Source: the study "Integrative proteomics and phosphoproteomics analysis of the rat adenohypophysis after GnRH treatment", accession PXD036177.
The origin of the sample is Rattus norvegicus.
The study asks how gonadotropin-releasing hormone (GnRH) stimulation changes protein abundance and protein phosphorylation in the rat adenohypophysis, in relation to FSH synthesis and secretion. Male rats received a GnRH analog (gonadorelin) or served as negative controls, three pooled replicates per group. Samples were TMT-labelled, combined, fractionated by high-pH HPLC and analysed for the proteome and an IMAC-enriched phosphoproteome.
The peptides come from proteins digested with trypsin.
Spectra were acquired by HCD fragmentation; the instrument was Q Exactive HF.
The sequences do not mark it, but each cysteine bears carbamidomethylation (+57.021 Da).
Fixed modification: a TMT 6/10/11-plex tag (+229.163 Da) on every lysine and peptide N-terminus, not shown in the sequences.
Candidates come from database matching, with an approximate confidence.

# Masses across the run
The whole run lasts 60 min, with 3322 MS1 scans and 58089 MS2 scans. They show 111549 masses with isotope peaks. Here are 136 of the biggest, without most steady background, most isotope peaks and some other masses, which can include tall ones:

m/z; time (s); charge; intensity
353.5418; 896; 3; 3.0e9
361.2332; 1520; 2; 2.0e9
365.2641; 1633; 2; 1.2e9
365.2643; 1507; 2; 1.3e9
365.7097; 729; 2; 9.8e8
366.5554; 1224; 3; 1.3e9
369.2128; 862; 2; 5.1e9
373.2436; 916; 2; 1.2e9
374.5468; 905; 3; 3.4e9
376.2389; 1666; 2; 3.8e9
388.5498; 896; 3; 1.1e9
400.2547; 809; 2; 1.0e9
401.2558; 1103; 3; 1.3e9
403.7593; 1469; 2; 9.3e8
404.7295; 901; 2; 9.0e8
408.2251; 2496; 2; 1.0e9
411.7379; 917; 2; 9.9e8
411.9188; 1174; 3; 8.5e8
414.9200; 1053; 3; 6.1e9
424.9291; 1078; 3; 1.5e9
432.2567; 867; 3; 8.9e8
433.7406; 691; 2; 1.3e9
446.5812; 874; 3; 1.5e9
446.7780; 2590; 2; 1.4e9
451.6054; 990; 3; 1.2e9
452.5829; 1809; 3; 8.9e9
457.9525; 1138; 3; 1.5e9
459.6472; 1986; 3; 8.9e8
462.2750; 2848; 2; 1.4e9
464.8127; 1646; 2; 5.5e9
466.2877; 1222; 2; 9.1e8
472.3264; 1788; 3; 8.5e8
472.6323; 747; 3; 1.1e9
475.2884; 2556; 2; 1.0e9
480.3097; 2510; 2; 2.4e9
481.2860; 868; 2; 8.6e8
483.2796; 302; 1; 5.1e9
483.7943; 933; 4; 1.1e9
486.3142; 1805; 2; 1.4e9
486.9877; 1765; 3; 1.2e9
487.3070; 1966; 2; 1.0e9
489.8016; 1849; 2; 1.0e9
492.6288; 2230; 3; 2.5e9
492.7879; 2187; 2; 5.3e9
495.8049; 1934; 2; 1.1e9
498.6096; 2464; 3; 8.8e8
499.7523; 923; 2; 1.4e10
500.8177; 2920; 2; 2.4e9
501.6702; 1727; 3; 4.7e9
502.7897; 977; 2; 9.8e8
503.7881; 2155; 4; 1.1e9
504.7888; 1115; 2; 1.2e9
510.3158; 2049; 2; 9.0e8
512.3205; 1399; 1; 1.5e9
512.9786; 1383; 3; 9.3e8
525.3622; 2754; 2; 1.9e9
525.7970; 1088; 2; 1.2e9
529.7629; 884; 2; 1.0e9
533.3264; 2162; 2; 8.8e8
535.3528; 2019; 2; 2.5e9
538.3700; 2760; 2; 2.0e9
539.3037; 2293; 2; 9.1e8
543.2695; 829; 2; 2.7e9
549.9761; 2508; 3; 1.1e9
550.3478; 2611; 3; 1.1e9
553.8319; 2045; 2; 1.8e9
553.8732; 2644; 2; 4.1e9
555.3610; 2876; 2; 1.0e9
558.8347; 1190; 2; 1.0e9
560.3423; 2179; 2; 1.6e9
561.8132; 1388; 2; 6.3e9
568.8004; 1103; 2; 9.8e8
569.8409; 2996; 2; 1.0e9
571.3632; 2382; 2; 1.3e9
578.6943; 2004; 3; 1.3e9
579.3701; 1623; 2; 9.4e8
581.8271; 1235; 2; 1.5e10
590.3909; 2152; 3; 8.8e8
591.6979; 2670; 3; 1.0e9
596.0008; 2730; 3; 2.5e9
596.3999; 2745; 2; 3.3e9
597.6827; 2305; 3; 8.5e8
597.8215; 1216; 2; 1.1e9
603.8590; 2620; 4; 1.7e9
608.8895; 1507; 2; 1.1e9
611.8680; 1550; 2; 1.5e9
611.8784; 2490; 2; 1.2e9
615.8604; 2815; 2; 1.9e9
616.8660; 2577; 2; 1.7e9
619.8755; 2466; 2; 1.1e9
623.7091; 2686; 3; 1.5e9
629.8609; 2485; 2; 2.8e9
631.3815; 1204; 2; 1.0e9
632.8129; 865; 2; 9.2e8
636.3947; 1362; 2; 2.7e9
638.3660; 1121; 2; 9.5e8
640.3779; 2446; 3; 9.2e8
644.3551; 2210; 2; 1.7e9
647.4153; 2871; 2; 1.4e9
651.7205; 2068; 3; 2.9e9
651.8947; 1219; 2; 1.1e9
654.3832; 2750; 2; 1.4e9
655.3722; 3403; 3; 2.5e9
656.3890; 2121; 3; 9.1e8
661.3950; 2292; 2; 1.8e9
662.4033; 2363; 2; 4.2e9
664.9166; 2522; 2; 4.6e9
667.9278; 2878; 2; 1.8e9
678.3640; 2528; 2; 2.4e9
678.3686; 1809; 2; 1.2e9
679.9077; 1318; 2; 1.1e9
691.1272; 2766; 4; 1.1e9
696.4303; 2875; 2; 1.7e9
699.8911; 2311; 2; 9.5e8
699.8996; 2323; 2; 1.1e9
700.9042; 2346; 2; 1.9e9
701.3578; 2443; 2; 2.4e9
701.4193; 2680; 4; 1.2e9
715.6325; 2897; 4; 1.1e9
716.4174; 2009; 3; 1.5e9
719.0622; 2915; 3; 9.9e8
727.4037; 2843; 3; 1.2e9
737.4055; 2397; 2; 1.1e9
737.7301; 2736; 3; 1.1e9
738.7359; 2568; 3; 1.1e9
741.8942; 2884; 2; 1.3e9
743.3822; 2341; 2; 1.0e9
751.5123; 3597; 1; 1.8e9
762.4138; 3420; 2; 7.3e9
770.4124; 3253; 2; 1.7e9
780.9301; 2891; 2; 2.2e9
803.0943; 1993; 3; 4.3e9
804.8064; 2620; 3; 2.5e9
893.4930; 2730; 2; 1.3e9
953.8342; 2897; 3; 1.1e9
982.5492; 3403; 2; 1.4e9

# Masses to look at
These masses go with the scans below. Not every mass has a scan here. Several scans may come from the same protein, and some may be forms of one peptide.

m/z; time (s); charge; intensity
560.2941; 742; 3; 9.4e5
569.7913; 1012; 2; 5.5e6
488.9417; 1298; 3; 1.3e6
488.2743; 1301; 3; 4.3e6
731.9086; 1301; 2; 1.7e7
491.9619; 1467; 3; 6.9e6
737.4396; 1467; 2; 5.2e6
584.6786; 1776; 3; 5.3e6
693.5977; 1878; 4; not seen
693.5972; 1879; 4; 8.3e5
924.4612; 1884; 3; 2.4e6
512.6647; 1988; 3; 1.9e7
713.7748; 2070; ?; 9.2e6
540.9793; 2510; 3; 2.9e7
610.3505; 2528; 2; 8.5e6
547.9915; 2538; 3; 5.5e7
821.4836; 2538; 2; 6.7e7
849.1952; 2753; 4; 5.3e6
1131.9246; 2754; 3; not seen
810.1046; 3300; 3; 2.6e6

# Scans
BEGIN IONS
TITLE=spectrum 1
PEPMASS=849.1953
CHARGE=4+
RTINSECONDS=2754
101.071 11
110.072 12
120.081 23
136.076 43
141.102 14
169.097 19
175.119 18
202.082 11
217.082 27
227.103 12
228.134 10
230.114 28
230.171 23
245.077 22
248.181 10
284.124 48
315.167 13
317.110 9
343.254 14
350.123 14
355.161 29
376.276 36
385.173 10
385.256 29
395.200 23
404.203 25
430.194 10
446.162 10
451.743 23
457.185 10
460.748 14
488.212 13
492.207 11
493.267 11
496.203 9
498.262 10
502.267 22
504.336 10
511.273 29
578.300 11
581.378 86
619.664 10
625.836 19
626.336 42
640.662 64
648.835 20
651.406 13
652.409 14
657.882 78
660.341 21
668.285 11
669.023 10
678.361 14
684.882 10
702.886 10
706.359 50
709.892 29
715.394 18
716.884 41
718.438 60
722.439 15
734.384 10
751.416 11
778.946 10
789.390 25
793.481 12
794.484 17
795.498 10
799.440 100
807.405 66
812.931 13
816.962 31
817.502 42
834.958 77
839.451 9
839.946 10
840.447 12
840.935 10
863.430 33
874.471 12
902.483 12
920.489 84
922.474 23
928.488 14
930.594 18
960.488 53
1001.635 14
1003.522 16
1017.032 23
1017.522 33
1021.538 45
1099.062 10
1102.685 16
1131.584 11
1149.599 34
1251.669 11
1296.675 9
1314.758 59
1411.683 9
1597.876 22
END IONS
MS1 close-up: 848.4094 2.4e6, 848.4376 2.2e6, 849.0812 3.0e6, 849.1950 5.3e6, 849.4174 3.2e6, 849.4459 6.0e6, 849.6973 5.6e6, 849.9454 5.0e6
Best hit: SSSSQTLTQFDSNIAPADPDTAIVHPVPIR
Estimated confidence: 99%
Interpreted peaks: 175.12 (y1) | 385.26 (y3) | 581.38 (y5) | 718.44 (y6) | 817.50 (y7) | 930.59 (y8) | 1001.64 (y9) | 1102.69 (y10) | 1314.76 (y12) | 657.88 (y12++) | 715.39 (y13++) | 1597.88 (y15) | 799.44 (y15++) | 834.96 (y16++) | 578.30 (b4) | 706.36 (b5) | 807.41 (b6) | 920.49 (b7) | 1021.54 (b8) | 1149.60 (b9) | 1296.68 (b10) | 1411.68 (b11) | 789.39 (b6-H2O) | 902.48 (b7-H2O) | 1003.52 (b8-H2O) | 1131.58 (b9-H2O) | 678.36 (a5) | 141.10 (internal-AP-CO) | 169.10 (internal-AP) | 202.08 (internal-SN) | 217.08 (internal-DT) | 228.13 (internal-NI) | 230.11 (internal-QT) | 284.12 (internal-PAD) | 315.17 (internal-SNI) | 317.11 (internal-DSN) | 355.16 (internal-APAD) | 385.17 (internal-PDTA) | 430.19 (internal-DSNI) | 492.21 (internal-TQFD) | 496.20 (internal-PADPD) | 101.07 (Q immonium) | 110.07 (H immonium) | 120.08 (F immonium) | 230.17 (tag ion)

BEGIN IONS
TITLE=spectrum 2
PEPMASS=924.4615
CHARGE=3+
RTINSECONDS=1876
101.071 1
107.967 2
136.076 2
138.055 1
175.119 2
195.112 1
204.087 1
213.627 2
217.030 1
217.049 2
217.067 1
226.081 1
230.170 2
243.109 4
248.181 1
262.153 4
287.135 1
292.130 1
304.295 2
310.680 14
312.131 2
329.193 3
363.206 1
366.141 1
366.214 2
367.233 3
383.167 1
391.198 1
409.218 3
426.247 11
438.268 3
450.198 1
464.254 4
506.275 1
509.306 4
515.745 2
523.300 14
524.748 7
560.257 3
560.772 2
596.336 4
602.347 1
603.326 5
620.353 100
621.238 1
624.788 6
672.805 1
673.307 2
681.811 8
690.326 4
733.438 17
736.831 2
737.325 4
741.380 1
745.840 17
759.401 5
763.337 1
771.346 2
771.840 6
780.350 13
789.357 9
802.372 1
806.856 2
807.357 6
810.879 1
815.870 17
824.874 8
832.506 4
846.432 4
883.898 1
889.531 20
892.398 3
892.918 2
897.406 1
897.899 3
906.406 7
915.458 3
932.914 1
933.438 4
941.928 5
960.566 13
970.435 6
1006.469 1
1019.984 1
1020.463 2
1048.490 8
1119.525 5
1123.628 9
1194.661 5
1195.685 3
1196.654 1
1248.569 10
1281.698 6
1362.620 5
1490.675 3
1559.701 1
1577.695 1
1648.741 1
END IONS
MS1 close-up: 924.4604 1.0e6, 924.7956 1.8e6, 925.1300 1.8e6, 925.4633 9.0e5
Best hit: HAASYSSDAENQSAYAGVIPPPPGR
Estimated confidence: 99%
Interpreted peaks: 175.12 (y1) | 329.19 (y3) | 426.25 (y4) | 213.63 (y4++) | 523.30 (y5) | 262.15 (y5++) | 620.35 (y6) | 310.68 (y6++) | 733.44 (y7) | 832.51 (y8) | 889.53 (y9) | 960.57 (y10) | 1123.63 (y11) | 1194.66 (y12) | 1281.70 (y13) | 367.23 (b1) | 438.27 (b2) | 509.31 (b3) | 596.34 (b4) | 759.40 (b5) | 846.43 (b6) | 1048.49 (b8) | 524.75 (b8++) | 1119.53 (b9) | 1248.57 (b10) | 624.79 (b10++) | 1362.62 (b11) | 681.81 (b11++) | 1490.68 (b12) | 745.84 (b12++) | 1577.70 (b13) | 789.36 (b13++) | 1648.74 (b14) | 824.87 (b14++) | 906.41 (b15++) | 941.93 (b16++) | 970.44 (b17++) | 409.22 (y4-NH3) | 506.28 (y5-NH3) | 603.33 (y6-NH3) | 915.46 (b7-H2O) | 515.75 (b8-H2O++) | 672.81 (b11-H2O++) | 736.83 (b12-H2O++) | 737.33 (b12-NH3++) | 1559.70 (b13-H2O) | 780.35 (b13-H2O++) | 815.87 (b14-H2O++) | 897.41 (b15-H2O++) | 897.90 (b15-NH3++) | 932.91 (b16-H2O++) | 195.11 (internal-PP) | 243.11 (internal-NQ) | 287.14 (internal-QSA) | 292.13 (internal-YAG) | 391.20 (internal-YAGV) | 450.20 (internal-QSAY) | 101.07 (Q immonium) | 136.08 (Y immonium) | 230.17 (tag ion) | 673.31 (b11-H2O++ M+1)

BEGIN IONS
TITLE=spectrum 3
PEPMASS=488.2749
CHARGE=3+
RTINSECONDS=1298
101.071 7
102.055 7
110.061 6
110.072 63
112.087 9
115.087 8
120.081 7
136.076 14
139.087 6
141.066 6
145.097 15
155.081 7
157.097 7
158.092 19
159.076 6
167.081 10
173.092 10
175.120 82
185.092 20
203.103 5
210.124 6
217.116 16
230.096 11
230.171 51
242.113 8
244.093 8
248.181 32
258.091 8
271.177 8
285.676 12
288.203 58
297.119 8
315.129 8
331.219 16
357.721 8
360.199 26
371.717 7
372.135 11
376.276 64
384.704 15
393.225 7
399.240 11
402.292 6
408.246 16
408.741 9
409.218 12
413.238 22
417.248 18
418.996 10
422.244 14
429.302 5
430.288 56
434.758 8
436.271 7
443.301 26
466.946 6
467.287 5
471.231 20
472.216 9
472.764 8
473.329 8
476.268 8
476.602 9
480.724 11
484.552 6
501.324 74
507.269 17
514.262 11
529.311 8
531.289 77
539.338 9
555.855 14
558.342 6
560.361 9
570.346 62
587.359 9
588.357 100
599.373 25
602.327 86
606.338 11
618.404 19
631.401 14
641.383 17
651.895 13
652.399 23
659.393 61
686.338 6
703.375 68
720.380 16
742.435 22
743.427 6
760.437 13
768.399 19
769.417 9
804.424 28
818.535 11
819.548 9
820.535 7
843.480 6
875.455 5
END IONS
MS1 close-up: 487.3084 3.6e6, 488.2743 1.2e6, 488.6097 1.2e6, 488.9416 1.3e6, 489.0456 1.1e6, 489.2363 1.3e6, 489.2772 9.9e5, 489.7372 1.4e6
Best hit: TVASATTANEIR
Estimated confidence: 99%
Interpreted peaks: 175.12 (y1) | 288.20 (y2) | 417.25 (y3) | 531.29 (y4) | 602.33 (y5) | 703.38 (y6) | 804.42 (y7) | 875.46 (y8) | 331.22 (b1) | 430.29 (b2) | 501.32 (b3) | 588.36 (b4) | 659.39 (b5) | 760.44 (b6) | 158.09 (y1-NH3) | 271.18 (y2-NH3) | 399.24 (y3-H2O) | 514.26 (y4-NH3) | 570.35 (b4-H2O) | 641.38 (b5-H2O) | 742.44 (b6-H2O) | 843.48 (b7-H2O) | 402.29 (a2) | 473.33 (a3) | 560.36 (a4) | 631.40 (a5) | 141.07 (internal-AS-H2O) | 145.10 (internal-AT-CO) | 155.08 (internal-AT-H2O) | 159.08 (internal-AS) | 173.09 (internal-AT) | 185.09 (internal-TT-H2O) | 203.10 (internal-TT) | 244.09 (internal-NE) | 297.12 (internal-ANE-H2O) | 315.13 (internal-ANE) | 102.06 (E immonium) | 112.09 (R-NH3 immonium) | 230.17 (tag ion)

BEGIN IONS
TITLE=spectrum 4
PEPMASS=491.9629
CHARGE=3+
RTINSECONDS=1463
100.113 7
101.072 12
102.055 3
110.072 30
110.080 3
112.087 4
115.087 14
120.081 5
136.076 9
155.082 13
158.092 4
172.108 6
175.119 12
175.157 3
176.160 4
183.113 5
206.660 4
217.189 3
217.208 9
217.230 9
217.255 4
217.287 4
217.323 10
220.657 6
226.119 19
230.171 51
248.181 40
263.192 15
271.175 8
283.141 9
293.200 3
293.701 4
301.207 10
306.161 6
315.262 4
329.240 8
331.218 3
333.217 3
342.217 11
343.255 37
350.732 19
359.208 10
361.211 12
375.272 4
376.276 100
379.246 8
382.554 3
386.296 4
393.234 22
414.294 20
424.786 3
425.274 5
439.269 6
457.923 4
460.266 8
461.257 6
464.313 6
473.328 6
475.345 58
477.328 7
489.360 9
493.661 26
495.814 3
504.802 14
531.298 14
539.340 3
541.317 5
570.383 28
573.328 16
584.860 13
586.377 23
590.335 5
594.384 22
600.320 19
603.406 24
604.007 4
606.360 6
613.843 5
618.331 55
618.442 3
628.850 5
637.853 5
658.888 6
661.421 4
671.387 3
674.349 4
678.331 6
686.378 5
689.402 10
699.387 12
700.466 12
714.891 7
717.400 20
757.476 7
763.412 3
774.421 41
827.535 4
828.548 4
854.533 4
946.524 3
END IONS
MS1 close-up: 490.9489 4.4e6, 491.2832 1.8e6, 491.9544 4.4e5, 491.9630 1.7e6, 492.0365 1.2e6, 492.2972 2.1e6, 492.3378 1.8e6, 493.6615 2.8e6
Best hit: ETASVGPQVK
Estimated confidence: 99%
Interpreted peaks: 376.28 (y1) | 475.35 (y2) | 603.41 (y3) | 350.73 (y4++) | 757.48 (y5) | 379.25 (y5++) | 460.27 (b2) | 531.30 (b3) | 618.33 (b4) | 717.40 (b5) | 774.42 (b6) | 586.38 (y3-NH3) | 342.22 (y4-NH3++) | 600.32 (b4-H2O) | 699.39 (b5-H2O) | 331.22 (a1) | 590.34 (a4) | 689.40 (a5) | 283.14 (internal-GPQ) | 101.07 (Q immonium) | 102.06 (E immonium) | 230.17 (tag ion)

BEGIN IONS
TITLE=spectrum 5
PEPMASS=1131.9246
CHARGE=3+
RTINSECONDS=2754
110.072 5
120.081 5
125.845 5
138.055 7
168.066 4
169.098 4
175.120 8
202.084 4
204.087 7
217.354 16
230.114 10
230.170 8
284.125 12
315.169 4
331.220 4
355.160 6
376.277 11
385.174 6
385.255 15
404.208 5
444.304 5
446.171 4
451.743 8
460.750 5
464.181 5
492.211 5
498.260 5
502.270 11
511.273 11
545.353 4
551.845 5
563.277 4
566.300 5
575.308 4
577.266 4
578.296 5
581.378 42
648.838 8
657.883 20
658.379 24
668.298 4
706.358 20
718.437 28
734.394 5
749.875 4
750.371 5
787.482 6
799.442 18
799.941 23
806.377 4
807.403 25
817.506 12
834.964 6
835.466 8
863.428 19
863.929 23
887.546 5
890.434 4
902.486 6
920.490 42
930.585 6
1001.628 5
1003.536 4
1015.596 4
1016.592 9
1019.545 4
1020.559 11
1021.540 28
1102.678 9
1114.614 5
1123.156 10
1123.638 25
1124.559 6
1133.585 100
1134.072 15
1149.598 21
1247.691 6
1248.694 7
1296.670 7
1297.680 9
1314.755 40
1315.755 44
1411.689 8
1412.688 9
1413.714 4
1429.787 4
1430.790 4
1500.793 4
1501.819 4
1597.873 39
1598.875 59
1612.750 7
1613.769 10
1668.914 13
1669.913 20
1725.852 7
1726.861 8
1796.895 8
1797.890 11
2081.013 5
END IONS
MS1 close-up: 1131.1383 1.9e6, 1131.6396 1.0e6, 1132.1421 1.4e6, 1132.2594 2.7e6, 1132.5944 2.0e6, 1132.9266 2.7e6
The same neutral mass as scan 1, at another charge and at about the same time. Recurring here: that scan's y8, y9, y10, y12, y12++, y15, y15++ and y16++.
Best hit: SSSSQTLTQFDSNIAPADPDTAIVHPVPIR
Estimated confidence: 99%
Interpreted peaks: 175.12 (y1) | 385.26 (y3) | 581.38 (y5) | 718.44 (y6) | 817.51 (y7) | 930.59 (y8) | 1001.63 (y9) | 1102.68 (y10) | 551.85 (y10++) | 1314.76 (y12) | 657.88 (y12++) | 1429.79 (y13) | 1597.87 (y15) | 799.44 (y15++) | 1668.91 (y16) | 834.96 (y16++) | 578.30 (b4) | 706.36 (b5) | 807.40 (b6) | 920.49 (b7) | 1021.54 (b8) | 1149.60 (b9) | 1296.67 (b10) | 1411.69 (b11) | 1612.75 (b13) | 1725.85 (b14) | 1796.90 (b15) | 902.49 (b7-H2O) | 1003.54 (b8-H2O) | 284.13 (internal-PAD) | 315.17 (internal-SNI) | 355.16 (internal-APAD) | 385.17 (internal-PDTA) | 464.18 (internal-FDSN) | 492.21 (internal-TQFD) | 498.26 (internal-PDTAI) | 110.07 (H immonium) | 120.08 (F immonium) | 230.17 (tag ion) | 658.38 (y12++ M+1) | 799.94 (y15++ M+1) | 835.47 (y16++ M+1) | 1297.68 (b10 M+1) | 1315.76 (y12 M+1) | 1412.69 (b11 M+1) | 1430.79 (y13 M+1) | 1598.88 (y15 M+1) | 1669.91 (y16 M+1) | 1726.86 (b14 M+1) | 1797.89 (b15 M+1)

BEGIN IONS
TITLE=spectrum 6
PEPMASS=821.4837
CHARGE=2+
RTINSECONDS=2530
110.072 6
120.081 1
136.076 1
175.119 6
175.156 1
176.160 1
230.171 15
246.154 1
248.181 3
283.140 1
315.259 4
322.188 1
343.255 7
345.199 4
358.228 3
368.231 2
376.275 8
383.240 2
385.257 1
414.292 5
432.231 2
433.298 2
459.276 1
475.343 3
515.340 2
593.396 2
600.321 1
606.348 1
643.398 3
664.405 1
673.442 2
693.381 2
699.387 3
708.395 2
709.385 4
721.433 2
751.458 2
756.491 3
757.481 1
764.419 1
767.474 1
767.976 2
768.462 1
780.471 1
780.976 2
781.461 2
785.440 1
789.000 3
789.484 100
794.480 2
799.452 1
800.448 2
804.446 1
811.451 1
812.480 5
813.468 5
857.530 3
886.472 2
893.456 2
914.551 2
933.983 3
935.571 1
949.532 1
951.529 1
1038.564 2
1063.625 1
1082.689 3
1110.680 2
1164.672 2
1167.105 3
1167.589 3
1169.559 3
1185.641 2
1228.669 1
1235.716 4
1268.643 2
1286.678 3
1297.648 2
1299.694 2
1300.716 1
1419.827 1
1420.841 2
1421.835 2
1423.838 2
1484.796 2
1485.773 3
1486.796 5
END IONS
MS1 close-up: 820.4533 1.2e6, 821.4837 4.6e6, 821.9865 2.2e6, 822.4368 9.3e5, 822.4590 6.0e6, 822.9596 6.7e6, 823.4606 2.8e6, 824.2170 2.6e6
Best hit: LATQLTGPVM[+15.9949]PIR
Estimated confidence: 99%
Interpreted peaks: 175.12 (y1) | 385.26 (y3) | 785.44 (y7) | 1228.67 (y11) | 343.26 (b1) | 414.29 (b2) | 515.34 (b3) | 643.40 (b4) | 857.53 (b6) | 914.55 (b7) | 1110.68 (b9) | 368.23 (y3-NH3) | 721.43 (y7-CH4SO) | 935.57 (y9-CH4SO) | 1063.63 (y10-CH4SO) | 1164.67 (y11-CH4SO) | 1235.72 (y12-CH4SO) | 315.26 (a1) | 789.48 (parent-CH4SO++) | 812.48 (parent-H2O++) | 230.17 (tag ion)

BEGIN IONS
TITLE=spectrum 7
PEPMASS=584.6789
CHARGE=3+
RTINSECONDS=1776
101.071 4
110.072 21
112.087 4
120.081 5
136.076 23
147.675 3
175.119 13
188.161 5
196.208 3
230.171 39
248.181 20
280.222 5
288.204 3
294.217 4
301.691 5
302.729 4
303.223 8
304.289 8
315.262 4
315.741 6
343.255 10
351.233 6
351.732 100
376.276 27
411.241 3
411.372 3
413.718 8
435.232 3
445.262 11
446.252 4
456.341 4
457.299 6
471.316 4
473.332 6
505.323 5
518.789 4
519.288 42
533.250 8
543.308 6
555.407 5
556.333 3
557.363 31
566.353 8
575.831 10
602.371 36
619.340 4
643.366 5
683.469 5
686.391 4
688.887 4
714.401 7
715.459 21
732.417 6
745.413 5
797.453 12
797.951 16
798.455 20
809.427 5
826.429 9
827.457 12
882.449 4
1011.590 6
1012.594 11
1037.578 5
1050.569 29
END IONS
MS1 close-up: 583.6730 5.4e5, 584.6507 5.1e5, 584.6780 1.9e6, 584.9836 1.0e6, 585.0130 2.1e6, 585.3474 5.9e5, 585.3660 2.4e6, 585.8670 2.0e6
Best hit: KN[+0.9840]GYDLPEK
Estimated confidence: 98%
Interpreted peaks: 376.28 (y1) | 505.32 (y2) | 602.37 (y3) | 301.69 (y3++) | 715.46 (y4) | 1050.57 (y7) | 294.22 (b1++) | 351.73 (b2++) | 1037.58 (b5) | 519.29 (b5++) | 575.83 (b6++) | 688.89 (b8++) | 136.08 (Y immonium) | 230.17 (tag ion)

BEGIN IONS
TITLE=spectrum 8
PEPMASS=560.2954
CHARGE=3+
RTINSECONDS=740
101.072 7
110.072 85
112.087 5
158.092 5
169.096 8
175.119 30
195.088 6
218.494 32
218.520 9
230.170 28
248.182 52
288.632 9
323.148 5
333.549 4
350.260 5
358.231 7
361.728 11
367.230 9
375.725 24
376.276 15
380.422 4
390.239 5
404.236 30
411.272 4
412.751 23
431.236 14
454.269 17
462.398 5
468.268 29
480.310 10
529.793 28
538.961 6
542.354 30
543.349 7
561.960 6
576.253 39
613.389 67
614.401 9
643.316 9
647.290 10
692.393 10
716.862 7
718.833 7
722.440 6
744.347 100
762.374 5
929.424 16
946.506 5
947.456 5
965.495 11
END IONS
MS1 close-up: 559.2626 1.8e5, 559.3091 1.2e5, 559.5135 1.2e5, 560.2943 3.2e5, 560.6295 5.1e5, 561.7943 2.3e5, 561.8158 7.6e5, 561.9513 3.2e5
Best hit: QLAAHGQPAPSCGR
Estimated confidence: 98%
Interpreted peaks: 175.12 (y1) | 576.25 (y5) | 288.63 (y5++) | 647.29 (y6) | 744.35 (y7) | 929.42 (y9) | 358.23 (b1) | 542.35 (b3) | 613.39 (b4) | 375.73 (b5++) | 404.24 (b6++) | 468.27 (b7++) | 158.09 (y1-NH3) | 169.10 (internal-PA) | 195.09 (internal-HG) | 323.15 (internal-HGQ) | 101.07 (Q immonium) | 110.07 (H immonium) | 112.09 (R-NH3 immonium) | 230.17 (tag ion)

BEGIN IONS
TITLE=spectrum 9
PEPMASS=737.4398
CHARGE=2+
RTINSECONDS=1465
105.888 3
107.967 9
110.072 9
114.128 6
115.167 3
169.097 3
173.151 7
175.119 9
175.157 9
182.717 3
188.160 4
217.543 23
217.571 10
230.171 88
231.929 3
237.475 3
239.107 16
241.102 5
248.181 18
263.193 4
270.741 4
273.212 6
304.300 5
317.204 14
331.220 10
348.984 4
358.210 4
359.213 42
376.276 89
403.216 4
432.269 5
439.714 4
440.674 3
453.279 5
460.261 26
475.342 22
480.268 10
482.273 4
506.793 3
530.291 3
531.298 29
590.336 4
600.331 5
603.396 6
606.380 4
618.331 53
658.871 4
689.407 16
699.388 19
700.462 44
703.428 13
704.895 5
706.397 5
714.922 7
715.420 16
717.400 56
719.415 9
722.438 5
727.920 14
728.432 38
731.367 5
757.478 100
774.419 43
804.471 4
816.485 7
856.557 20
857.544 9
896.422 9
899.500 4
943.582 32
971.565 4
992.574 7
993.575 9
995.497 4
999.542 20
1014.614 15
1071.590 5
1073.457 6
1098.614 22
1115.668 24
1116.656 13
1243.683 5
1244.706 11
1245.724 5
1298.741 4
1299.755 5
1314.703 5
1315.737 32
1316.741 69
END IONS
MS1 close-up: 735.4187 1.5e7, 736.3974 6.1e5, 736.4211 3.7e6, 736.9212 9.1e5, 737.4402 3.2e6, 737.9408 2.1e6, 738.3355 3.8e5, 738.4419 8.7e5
The same neutral mass as scan 4, at another charge and at about the same time. The peaks in common include scan 4's b2, b3, b4, b5, b6, y1, y2 and y5.
Best hit: ETASVGPQVK
Estimated confidence: 99%
Interpreted peaks: 376.28 (y1) | 475.34 (y2) | 700.46 (y4) | 757.48 (y5) | 943.58 (y7) | 1014.61 (y8) | 1115.67 (y9) | 359.21 (b1) | 460.26 (b2) | 531.30 (b3) | 618.33 (b4) | 717.40 (b5) | 774.42 (b6) | 999.54 (b8) | 699.39 (b5-H2O) | 331.22 (a1) | 432.27 (a2) | 590.34 (a4) | 689.41 (a5) | 728.43 (parent-H2O++) | 230.17 (tag ion)

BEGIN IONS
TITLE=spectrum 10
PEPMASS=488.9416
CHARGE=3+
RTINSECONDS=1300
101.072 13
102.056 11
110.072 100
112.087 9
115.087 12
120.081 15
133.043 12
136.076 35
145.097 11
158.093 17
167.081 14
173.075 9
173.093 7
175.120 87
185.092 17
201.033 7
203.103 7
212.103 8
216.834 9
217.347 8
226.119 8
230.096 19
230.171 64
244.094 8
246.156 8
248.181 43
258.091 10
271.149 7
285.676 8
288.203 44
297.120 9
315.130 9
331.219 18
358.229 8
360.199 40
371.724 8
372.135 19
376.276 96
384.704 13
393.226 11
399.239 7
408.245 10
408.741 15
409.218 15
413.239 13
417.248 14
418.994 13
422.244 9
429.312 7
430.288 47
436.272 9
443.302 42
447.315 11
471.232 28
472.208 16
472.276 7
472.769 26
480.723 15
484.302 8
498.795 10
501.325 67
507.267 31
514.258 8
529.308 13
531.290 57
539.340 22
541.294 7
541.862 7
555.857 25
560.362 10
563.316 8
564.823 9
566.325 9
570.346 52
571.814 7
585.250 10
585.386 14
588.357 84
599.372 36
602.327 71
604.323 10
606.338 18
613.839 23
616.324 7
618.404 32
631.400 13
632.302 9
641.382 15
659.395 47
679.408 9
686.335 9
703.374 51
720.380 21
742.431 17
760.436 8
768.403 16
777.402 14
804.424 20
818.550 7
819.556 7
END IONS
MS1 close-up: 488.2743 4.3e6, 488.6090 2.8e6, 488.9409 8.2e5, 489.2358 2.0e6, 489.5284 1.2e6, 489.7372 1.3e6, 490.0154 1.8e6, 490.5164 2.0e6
Best hit: TVASATTANEIR selected as M+2
Estimated confidence: 99%
Interpreted peaks: 175.12 (y1) | 288.20 (y2) | 417.25 (y3) | 531.29 (y4) | 602.33 (y5) | 703.37 (y6) | 804.42 (y7) | 331.22 (b1) | 430.29 (b2) | 501.33 (b3) | 588.36 (b4) | 659.40 (b5) | 760.44 (b6) | 158.09 (y1-NH3) | 399.24 (y3-H2O) | 514.26 (y4-NH3) | 570.35 (b4-H2O) | 641.38 (b5-H2O) | 742.43 (b6-H2O) | 560.36 (a4) | 631.40 (a5) | 297.12 (internal-ANE-H2O) | 315.13 (internal-ANE) | 102.06 (E immonium) | 112.09 (R-NH3 immonium) | 230.17 (tag ion)

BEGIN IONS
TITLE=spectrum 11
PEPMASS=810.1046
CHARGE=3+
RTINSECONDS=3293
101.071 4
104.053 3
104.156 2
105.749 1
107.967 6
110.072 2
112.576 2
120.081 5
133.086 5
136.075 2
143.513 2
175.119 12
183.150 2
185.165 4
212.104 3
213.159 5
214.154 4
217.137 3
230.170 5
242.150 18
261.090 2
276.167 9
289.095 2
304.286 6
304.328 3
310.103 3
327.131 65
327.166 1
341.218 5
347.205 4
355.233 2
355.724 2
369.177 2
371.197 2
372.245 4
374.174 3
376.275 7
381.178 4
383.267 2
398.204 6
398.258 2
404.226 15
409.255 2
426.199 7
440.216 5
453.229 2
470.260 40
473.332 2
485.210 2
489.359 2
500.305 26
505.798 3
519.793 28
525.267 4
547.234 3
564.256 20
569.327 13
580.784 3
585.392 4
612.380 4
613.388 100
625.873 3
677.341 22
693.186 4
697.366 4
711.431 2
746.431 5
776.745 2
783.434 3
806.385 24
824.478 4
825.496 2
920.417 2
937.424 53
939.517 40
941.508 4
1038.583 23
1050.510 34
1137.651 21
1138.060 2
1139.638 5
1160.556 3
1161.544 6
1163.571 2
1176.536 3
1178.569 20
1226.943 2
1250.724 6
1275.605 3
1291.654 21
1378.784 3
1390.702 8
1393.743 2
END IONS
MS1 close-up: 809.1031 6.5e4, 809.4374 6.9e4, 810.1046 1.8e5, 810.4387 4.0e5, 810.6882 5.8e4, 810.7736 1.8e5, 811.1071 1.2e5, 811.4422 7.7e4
Best hit: AAQLPNDVVLQIMELCGATR
Estimated confidence: 99%
Interpreted peaks: 175.12 (y1) | 276.17 (y2) | 347.21 (y3) | 404.23 (y4) | 564.26 (y5) | 677.34 (y6) | 806.39 (y7) | 937.42 (y8) | 1050.51 (y9) | 1178.57 (y10) | 1291.65 (y11) | 372.25 (b2) | 500.31 (b3) | 613.39 (b4) | 824.48 (b6) | 939.52 (b7) | 1038.58 (b8) | 1137.65 (b9) | 1250.72 (b10) | 1378.78 (b11) | 547.23 (y5-NH3) | 1160.56 (y10-H2O) | 1161.54 (y10-NH3) | 580.78 (y10-H2O++) | 585.39 (a4) | 185.17 (internal-VL-CO) | 212.10 (internal-PN) | 213.16 (internal-VL) | 214.15 (internal-QL-CO) | 242.15 (internal-QL) | 261.09 (internal-ME) | 289.10 (internal-CGA) | 327.13 (internal-PND) | 341.22 (internal-VLQ) | 355.23 (internal-LQI) | 374.17 (internal-IME) | 426.20 (internal-PNDV) | 440.22 (internal-LPND) | 525.27 (internal-PNDVV) | 101.07 (Q immonium) | 104.05 (M immonium) | 230.17 (tag ion)

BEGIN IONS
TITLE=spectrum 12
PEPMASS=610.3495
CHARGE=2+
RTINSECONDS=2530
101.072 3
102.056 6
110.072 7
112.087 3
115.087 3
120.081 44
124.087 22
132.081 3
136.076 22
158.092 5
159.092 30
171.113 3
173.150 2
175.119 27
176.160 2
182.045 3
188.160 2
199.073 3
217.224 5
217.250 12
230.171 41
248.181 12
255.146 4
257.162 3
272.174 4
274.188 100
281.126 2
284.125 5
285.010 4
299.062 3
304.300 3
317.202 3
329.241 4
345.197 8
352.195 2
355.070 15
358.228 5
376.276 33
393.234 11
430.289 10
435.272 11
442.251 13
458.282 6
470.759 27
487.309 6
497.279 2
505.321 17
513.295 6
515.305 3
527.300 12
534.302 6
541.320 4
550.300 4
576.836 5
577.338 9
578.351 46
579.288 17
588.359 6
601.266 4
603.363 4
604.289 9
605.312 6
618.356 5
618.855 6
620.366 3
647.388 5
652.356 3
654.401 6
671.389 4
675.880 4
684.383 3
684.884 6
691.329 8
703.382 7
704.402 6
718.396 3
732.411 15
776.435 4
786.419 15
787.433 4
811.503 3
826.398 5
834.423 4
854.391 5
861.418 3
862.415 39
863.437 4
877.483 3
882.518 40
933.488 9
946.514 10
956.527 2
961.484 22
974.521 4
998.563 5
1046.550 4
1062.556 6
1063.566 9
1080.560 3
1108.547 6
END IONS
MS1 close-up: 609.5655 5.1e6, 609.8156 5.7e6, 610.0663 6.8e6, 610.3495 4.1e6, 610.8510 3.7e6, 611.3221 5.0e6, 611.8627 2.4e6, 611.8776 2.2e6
Best hit: DIM[+15.9949]LIDVR
Estimated confidence: 55%
Interpreted peaks: 175.12 (y1) | 274.19 (y2) | 345.20 (b1) | 458.28 (b2) | 605.31 (b3) | 718.40 (b4) | 946.51 (b6) | 158.09 (y1-NH3) | 257.16 (y2-NH3) | 811.50 (y7-CH4SO) | 541.32 (b3-CH4SO) | 654.40 (b4-CH4SO) | 882.52 (b6-CH4SO) | 317.20 (a1) | 430.29 (a2) | 578.35 (parent-CH4SO++) | 112.09 (R-NH3 immonium) | 230.17 (tag ion)

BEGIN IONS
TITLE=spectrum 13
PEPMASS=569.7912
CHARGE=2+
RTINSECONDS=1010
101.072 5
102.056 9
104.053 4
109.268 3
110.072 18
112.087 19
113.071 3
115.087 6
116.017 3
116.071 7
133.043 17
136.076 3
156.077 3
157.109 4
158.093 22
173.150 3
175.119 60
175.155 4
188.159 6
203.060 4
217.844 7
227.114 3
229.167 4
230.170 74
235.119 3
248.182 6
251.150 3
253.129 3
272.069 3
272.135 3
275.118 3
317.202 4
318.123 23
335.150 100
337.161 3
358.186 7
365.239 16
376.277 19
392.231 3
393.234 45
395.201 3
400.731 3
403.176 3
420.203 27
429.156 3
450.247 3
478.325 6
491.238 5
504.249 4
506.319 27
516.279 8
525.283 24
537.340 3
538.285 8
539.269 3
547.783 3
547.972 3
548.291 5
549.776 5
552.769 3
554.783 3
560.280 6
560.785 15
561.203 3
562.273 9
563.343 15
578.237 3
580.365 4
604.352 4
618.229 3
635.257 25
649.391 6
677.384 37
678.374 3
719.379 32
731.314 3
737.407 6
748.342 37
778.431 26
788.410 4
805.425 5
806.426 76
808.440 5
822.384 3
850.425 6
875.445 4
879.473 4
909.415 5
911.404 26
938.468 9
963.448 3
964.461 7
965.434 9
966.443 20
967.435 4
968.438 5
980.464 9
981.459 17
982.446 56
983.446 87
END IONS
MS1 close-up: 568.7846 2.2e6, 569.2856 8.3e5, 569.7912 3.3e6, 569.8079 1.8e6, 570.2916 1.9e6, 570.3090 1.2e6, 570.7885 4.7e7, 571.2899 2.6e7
Best hit: SSSLDMNR
Estimated confidence: 90%
Interpreted peaks: 175.12 (y1) | 420.20 (y3) | 822.38 (y7) | 317.20 (b1) | 604.35 (b4) | 719.38 (b5) | 850.43 (b6) | 964.46 (b7) | 157.11 (y1-H2O) | 158.09 (y1-NH3) | 272.14 (y2-NH3) | 403.18 (y3-NH3) | 560.79 (parent-H2O++) | 104.05 (M immonium) | 112.09 (R-NH3 immonium) | 230.17 (tag ion)
Further peaks fit a co-eluting peptide: YIGNECR, 2+, precursor 570.79. Ions: 335.15 (y2) | 506.32 (b2) | 563.34 (b3) | 578.24 (y4) | 635.26 (y5) | 677.38 (b4) | 748.34 (y6) | 806.43 (b5)

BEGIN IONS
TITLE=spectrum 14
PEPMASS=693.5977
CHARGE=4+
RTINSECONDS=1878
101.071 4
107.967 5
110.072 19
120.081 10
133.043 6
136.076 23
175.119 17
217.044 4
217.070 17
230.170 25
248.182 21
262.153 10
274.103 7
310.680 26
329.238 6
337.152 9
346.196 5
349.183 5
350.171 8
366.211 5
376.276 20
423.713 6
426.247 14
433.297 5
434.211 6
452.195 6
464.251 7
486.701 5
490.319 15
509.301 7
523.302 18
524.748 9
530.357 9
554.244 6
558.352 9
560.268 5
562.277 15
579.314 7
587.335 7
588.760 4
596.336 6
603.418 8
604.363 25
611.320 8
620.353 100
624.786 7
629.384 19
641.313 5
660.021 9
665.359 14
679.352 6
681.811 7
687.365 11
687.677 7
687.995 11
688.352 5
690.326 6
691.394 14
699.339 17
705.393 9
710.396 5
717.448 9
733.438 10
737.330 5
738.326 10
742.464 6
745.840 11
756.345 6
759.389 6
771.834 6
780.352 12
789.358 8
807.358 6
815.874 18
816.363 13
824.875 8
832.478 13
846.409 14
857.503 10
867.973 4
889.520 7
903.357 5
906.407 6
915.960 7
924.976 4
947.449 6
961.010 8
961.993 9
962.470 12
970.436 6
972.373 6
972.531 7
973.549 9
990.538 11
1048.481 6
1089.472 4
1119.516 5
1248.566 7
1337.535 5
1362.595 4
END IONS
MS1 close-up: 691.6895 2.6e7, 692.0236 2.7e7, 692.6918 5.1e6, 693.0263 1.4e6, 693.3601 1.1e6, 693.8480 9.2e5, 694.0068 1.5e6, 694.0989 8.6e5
Same neutral mass as scan 2, in a different charge state and at about the same time. Recurring here: scan 2's y1, y4, y5, y5++, y6, y6++, y7 and y9.
Best hit: HAASYSSDAENQSAYAGVIPPPPGR
Estimated confidence: 99%
Interpreted peaks: 175.12 (y1) | 426.25 (y4) | 523.30 (y5) | 262.15 (y5++) | 620.35 (y6) | 310.68 (y6++) | 733.44 (y7) | 889.52 (y9) | 509.30 (b3) | 596.34 (b4) | 759.39 (b5) | 423.71 (b6++) | 1048.48 (b8) | 524.75 (b8++) | 1119.52 (b9) | 560.27 (b9++) | 1248.57 (b10) | 624.79 (b10++) | 1362.60 (b11) | 681.81 (b11++) | 745.84 (b12++) | 789.36 (b13++) | 824.88 (b14++) | 906.41 (b15++) | 970.44 (b17++) | 737.33 (b12-NH3++) | 780.35 (b13-H2O++) | 815.87 (b14-H2O++) | 816.36 (b14-NH3++) | 274.10 (internal-SDA) | 101.07 (Q immonium) | 110.07 (H immonium) | 136.08 (Y immonium) | 230.17 (tag ion)

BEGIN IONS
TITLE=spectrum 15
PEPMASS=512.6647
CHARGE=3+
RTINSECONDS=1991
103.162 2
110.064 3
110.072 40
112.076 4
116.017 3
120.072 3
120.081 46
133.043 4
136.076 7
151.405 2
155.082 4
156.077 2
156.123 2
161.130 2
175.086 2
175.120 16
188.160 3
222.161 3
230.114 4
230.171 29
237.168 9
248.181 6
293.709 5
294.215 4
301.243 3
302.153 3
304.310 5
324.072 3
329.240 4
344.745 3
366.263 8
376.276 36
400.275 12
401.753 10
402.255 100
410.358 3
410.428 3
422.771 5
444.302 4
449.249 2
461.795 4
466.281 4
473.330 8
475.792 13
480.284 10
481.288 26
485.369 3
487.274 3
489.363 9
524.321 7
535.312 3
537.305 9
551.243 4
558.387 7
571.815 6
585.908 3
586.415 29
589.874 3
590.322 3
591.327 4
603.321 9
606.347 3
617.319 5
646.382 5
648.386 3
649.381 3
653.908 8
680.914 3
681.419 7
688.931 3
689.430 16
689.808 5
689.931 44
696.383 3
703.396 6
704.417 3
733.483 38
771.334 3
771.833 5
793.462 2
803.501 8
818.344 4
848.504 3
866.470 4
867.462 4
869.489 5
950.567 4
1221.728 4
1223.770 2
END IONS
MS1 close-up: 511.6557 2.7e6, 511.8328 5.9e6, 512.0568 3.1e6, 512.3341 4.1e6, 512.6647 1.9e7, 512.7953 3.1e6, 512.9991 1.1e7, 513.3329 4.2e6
Best hit: KTDFPIK
Estimated confidence: 99%
Interpreted peaks: 376.28 (y1) | 489.36 (y2) | 586.42 (y3) | 293.71 (y3++) | 733.48 (y4) | 848.50 (y5) | 294.22 (b1++) | 344.75 (b2++) | 803.50 (b3) | 402.26 (b3++) | 950.57 (b4) | 475.79 (b4++) | 524.32 (b5++) | 466.28 (y6-H2O++) | 120.08 (F immonium) | 230.17 (tag ion)

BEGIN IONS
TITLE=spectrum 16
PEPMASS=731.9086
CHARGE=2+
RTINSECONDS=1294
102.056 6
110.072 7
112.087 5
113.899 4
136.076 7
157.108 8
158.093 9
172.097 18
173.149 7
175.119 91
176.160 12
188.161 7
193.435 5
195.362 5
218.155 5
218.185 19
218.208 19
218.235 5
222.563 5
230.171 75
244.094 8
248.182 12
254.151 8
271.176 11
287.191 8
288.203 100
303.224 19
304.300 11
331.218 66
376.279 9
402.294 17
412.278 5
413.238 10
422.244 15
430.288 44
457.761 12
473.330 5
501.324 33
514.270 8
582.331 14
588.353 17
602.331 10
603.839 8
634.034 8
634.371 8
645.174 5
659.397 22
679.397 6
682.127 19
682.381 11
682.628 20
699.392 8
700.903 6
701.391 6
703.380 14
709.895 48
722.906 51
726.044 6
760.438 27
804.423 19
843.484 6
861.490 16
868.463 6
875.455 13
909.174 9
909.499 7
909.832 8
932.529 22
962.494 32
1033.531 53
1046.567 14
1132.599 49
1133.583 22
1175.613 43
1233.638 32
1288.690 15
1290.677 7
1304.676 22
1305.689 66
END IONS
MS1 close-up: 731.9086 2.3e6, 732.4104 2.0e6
Same neutral mass as scan 3, in a different charge state and at about the same time. Shared peaks include scan 3's b5, b6, y1, y2, y5, y6, y7 and y8.
Best hit: TVASATTANEIR
Estimated confidence: 99%
Interpreted peaks: 175.12 (y1) | 288.20 (y2) | 602.33 (y5) | 703.38 (y6) | 804.42 (y7) | 875.46 (y8) | 962.49 (y9) | 1033.53 (y10) | 1132.60 (y11) | 331.22 (b1) | 430.29 (b2) | 501.32 (b3) | 588.35 (b4) | 659.40 (b5) | 760.44 (b6) | 861.49 (b7) | 932.53 (b8) | 1046.57 (b9) | 1175.61 (b10) | 1288.69 (b11) | 157.11 (y1-H2O) | 158.09 (y1-NH3) | 271.18 (y2-NH3) | 514.27 (y4-NH3) | 412.28 (b2-H2O) | 843.48 (b7-H2O) | 303.22 (a1) | 402.29 (a2) | 473.33 (a3) | 722.91 (parent-H2O++) | 244.09 (internal-NE) | 102.06 (E immonium) | 112.09 (R-NH3 immonium) | 230.17 (tag ion)

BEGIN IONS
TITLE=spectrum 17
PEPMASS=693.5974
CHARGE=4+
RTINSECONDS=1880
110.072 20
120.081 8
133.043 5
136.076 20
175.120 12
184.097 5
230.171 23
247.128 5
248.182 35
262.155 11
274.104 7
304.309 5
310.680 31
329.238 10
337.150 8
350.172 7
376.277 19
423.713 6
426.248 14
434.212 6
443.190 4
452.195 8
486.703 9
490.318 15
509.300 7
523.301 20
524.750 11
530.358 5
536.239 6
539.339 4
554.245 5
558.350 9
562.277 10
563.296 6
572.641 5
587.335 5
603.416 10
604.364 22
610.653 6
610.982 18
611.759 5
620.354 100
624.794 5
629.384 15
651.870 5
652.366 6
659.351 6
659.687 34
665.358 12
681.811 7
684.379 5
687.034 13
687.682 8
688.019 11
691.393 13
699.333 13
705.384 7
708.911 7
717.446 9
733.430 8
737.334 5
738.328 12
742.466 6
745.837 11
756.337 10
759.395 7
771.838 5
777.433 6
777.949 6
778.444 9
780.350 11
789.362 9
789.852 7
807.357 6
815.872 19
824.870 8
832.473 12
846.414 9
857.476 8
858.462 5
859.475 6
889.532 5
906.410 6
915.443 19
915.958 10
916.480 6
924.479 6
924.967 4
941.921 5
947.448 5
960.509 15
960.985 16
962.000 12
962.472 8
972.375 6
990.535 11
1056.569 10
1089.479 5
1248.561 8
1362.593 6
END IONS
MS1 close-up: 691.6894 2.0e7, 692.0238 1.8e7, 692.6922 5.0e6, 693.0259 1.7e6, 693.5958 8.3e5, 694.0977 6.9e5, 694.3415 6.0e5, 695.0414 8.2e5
The same precursor as scan 14 and at about the same time. Recurring here: that scan's y1, y4, y5, y5++, y6, y6++, y7 and y9.
Best hit: HAASYSSDAENQSAYAGVIPPPPGR
Estimated confidence: 99%
Interpreted peaks: 175.12 (y1) | 426.25 (y4) | 523.30 (y5) | 262.16 (y5++) | 620.35 (y6) | 310.68 (y6++) | 733.43 (y7) | 889.53 (y9) | 705.38 (y14++) | 509.30 (b3) | 759.40 (b5) | 846.41 (b6) | 423.71 (b6++) | 524.75 (b8++) | 1248.56 (b10) | 624.79 (b10++) | 1362.59 (b11) | 681.81 (b11++) | 745.84 (b12++) | 789.36 (b13++) | 824.87 (b14++) | 906.41 (b15++) | 941.92 (b16++) | 915.44 (b7-H2O) | 737.33 (b12-NH3++) | 780.35 (b13-H2O++) | 815.87 (b14-H2O++) | 274.10 (internal-SDA) | 443.19 (internal-AENQ) | 110.07 (H immonium) | 136.08 (Y immonium) | 230.17 (tag ion)

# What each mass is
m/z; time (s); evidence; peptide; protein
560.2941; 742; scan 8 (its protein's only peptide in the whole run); QLAAHGQPAPSCGR; Kazn (rests on one peptide)
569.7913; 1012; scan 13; SSSLDMNR; Reps1
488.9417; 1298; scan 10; TVASATTANEIR selected as M+2; Reps1
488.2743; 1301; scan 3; TVASATTANEIR; Reps1
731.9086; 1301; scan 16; TVASATTANEIR; Reps1
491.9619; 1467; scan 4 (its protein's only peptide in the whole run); ETASVGPQVK; Zc3h18 (rests on one peptide)
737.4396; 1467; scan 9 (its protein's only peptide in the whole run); ETASVGPQVK; Zc3h18 (rests on one peptide)
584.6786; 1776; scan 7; KN[+0.9840]GYDLPEK; Reps1
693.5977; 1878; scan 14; HAASYSSDAENQSAYAGVIPPPPGR; Reps1
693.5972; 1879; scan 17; HAASYSSDAENQSAYAGVIPPPPGR; Reps1
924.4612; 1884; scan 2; HAASYSSDAENQSAYAGVIPPPPGR; Reps1
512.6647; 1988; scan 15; KTDFPIK; Numb
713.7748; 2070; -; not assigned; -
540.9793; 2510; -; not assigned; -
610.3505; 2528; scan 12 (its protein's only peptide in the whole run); DIM[+15.9949]LIDVR (uncertain); Tstd3, if the peptide is right (rests on one peptide)
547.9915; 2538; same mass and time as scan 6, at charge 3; LATQLTGPVM[+15.9949]PIR; Rpl13
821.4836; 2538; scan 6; LATQLTGPVM[+15.9949]PIR; Rpl13
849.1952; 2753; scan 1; SSSSQTLTQFDSNIAPADPDTAIVHPVPIR; Reps1
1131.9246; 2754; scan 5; SSSSQTLTQFDSNIAPADPDTAIVHPVPIR; Reps1
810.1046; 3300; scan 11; AAQLPNDVVLQIMELCGATR; Reps1

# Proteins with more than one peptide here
- Scans 1, 2, 3, 5, 7, 10, 11, 13, 14, 16 and 17: 6 peptides of RALBP1 associated Eps domain containing 1 (Reps1, A0ABK0LDV5). These scans cover residues 41-60, 112-136, 258-269, 354-362, 428-457 and 560-567 of its 796 residues.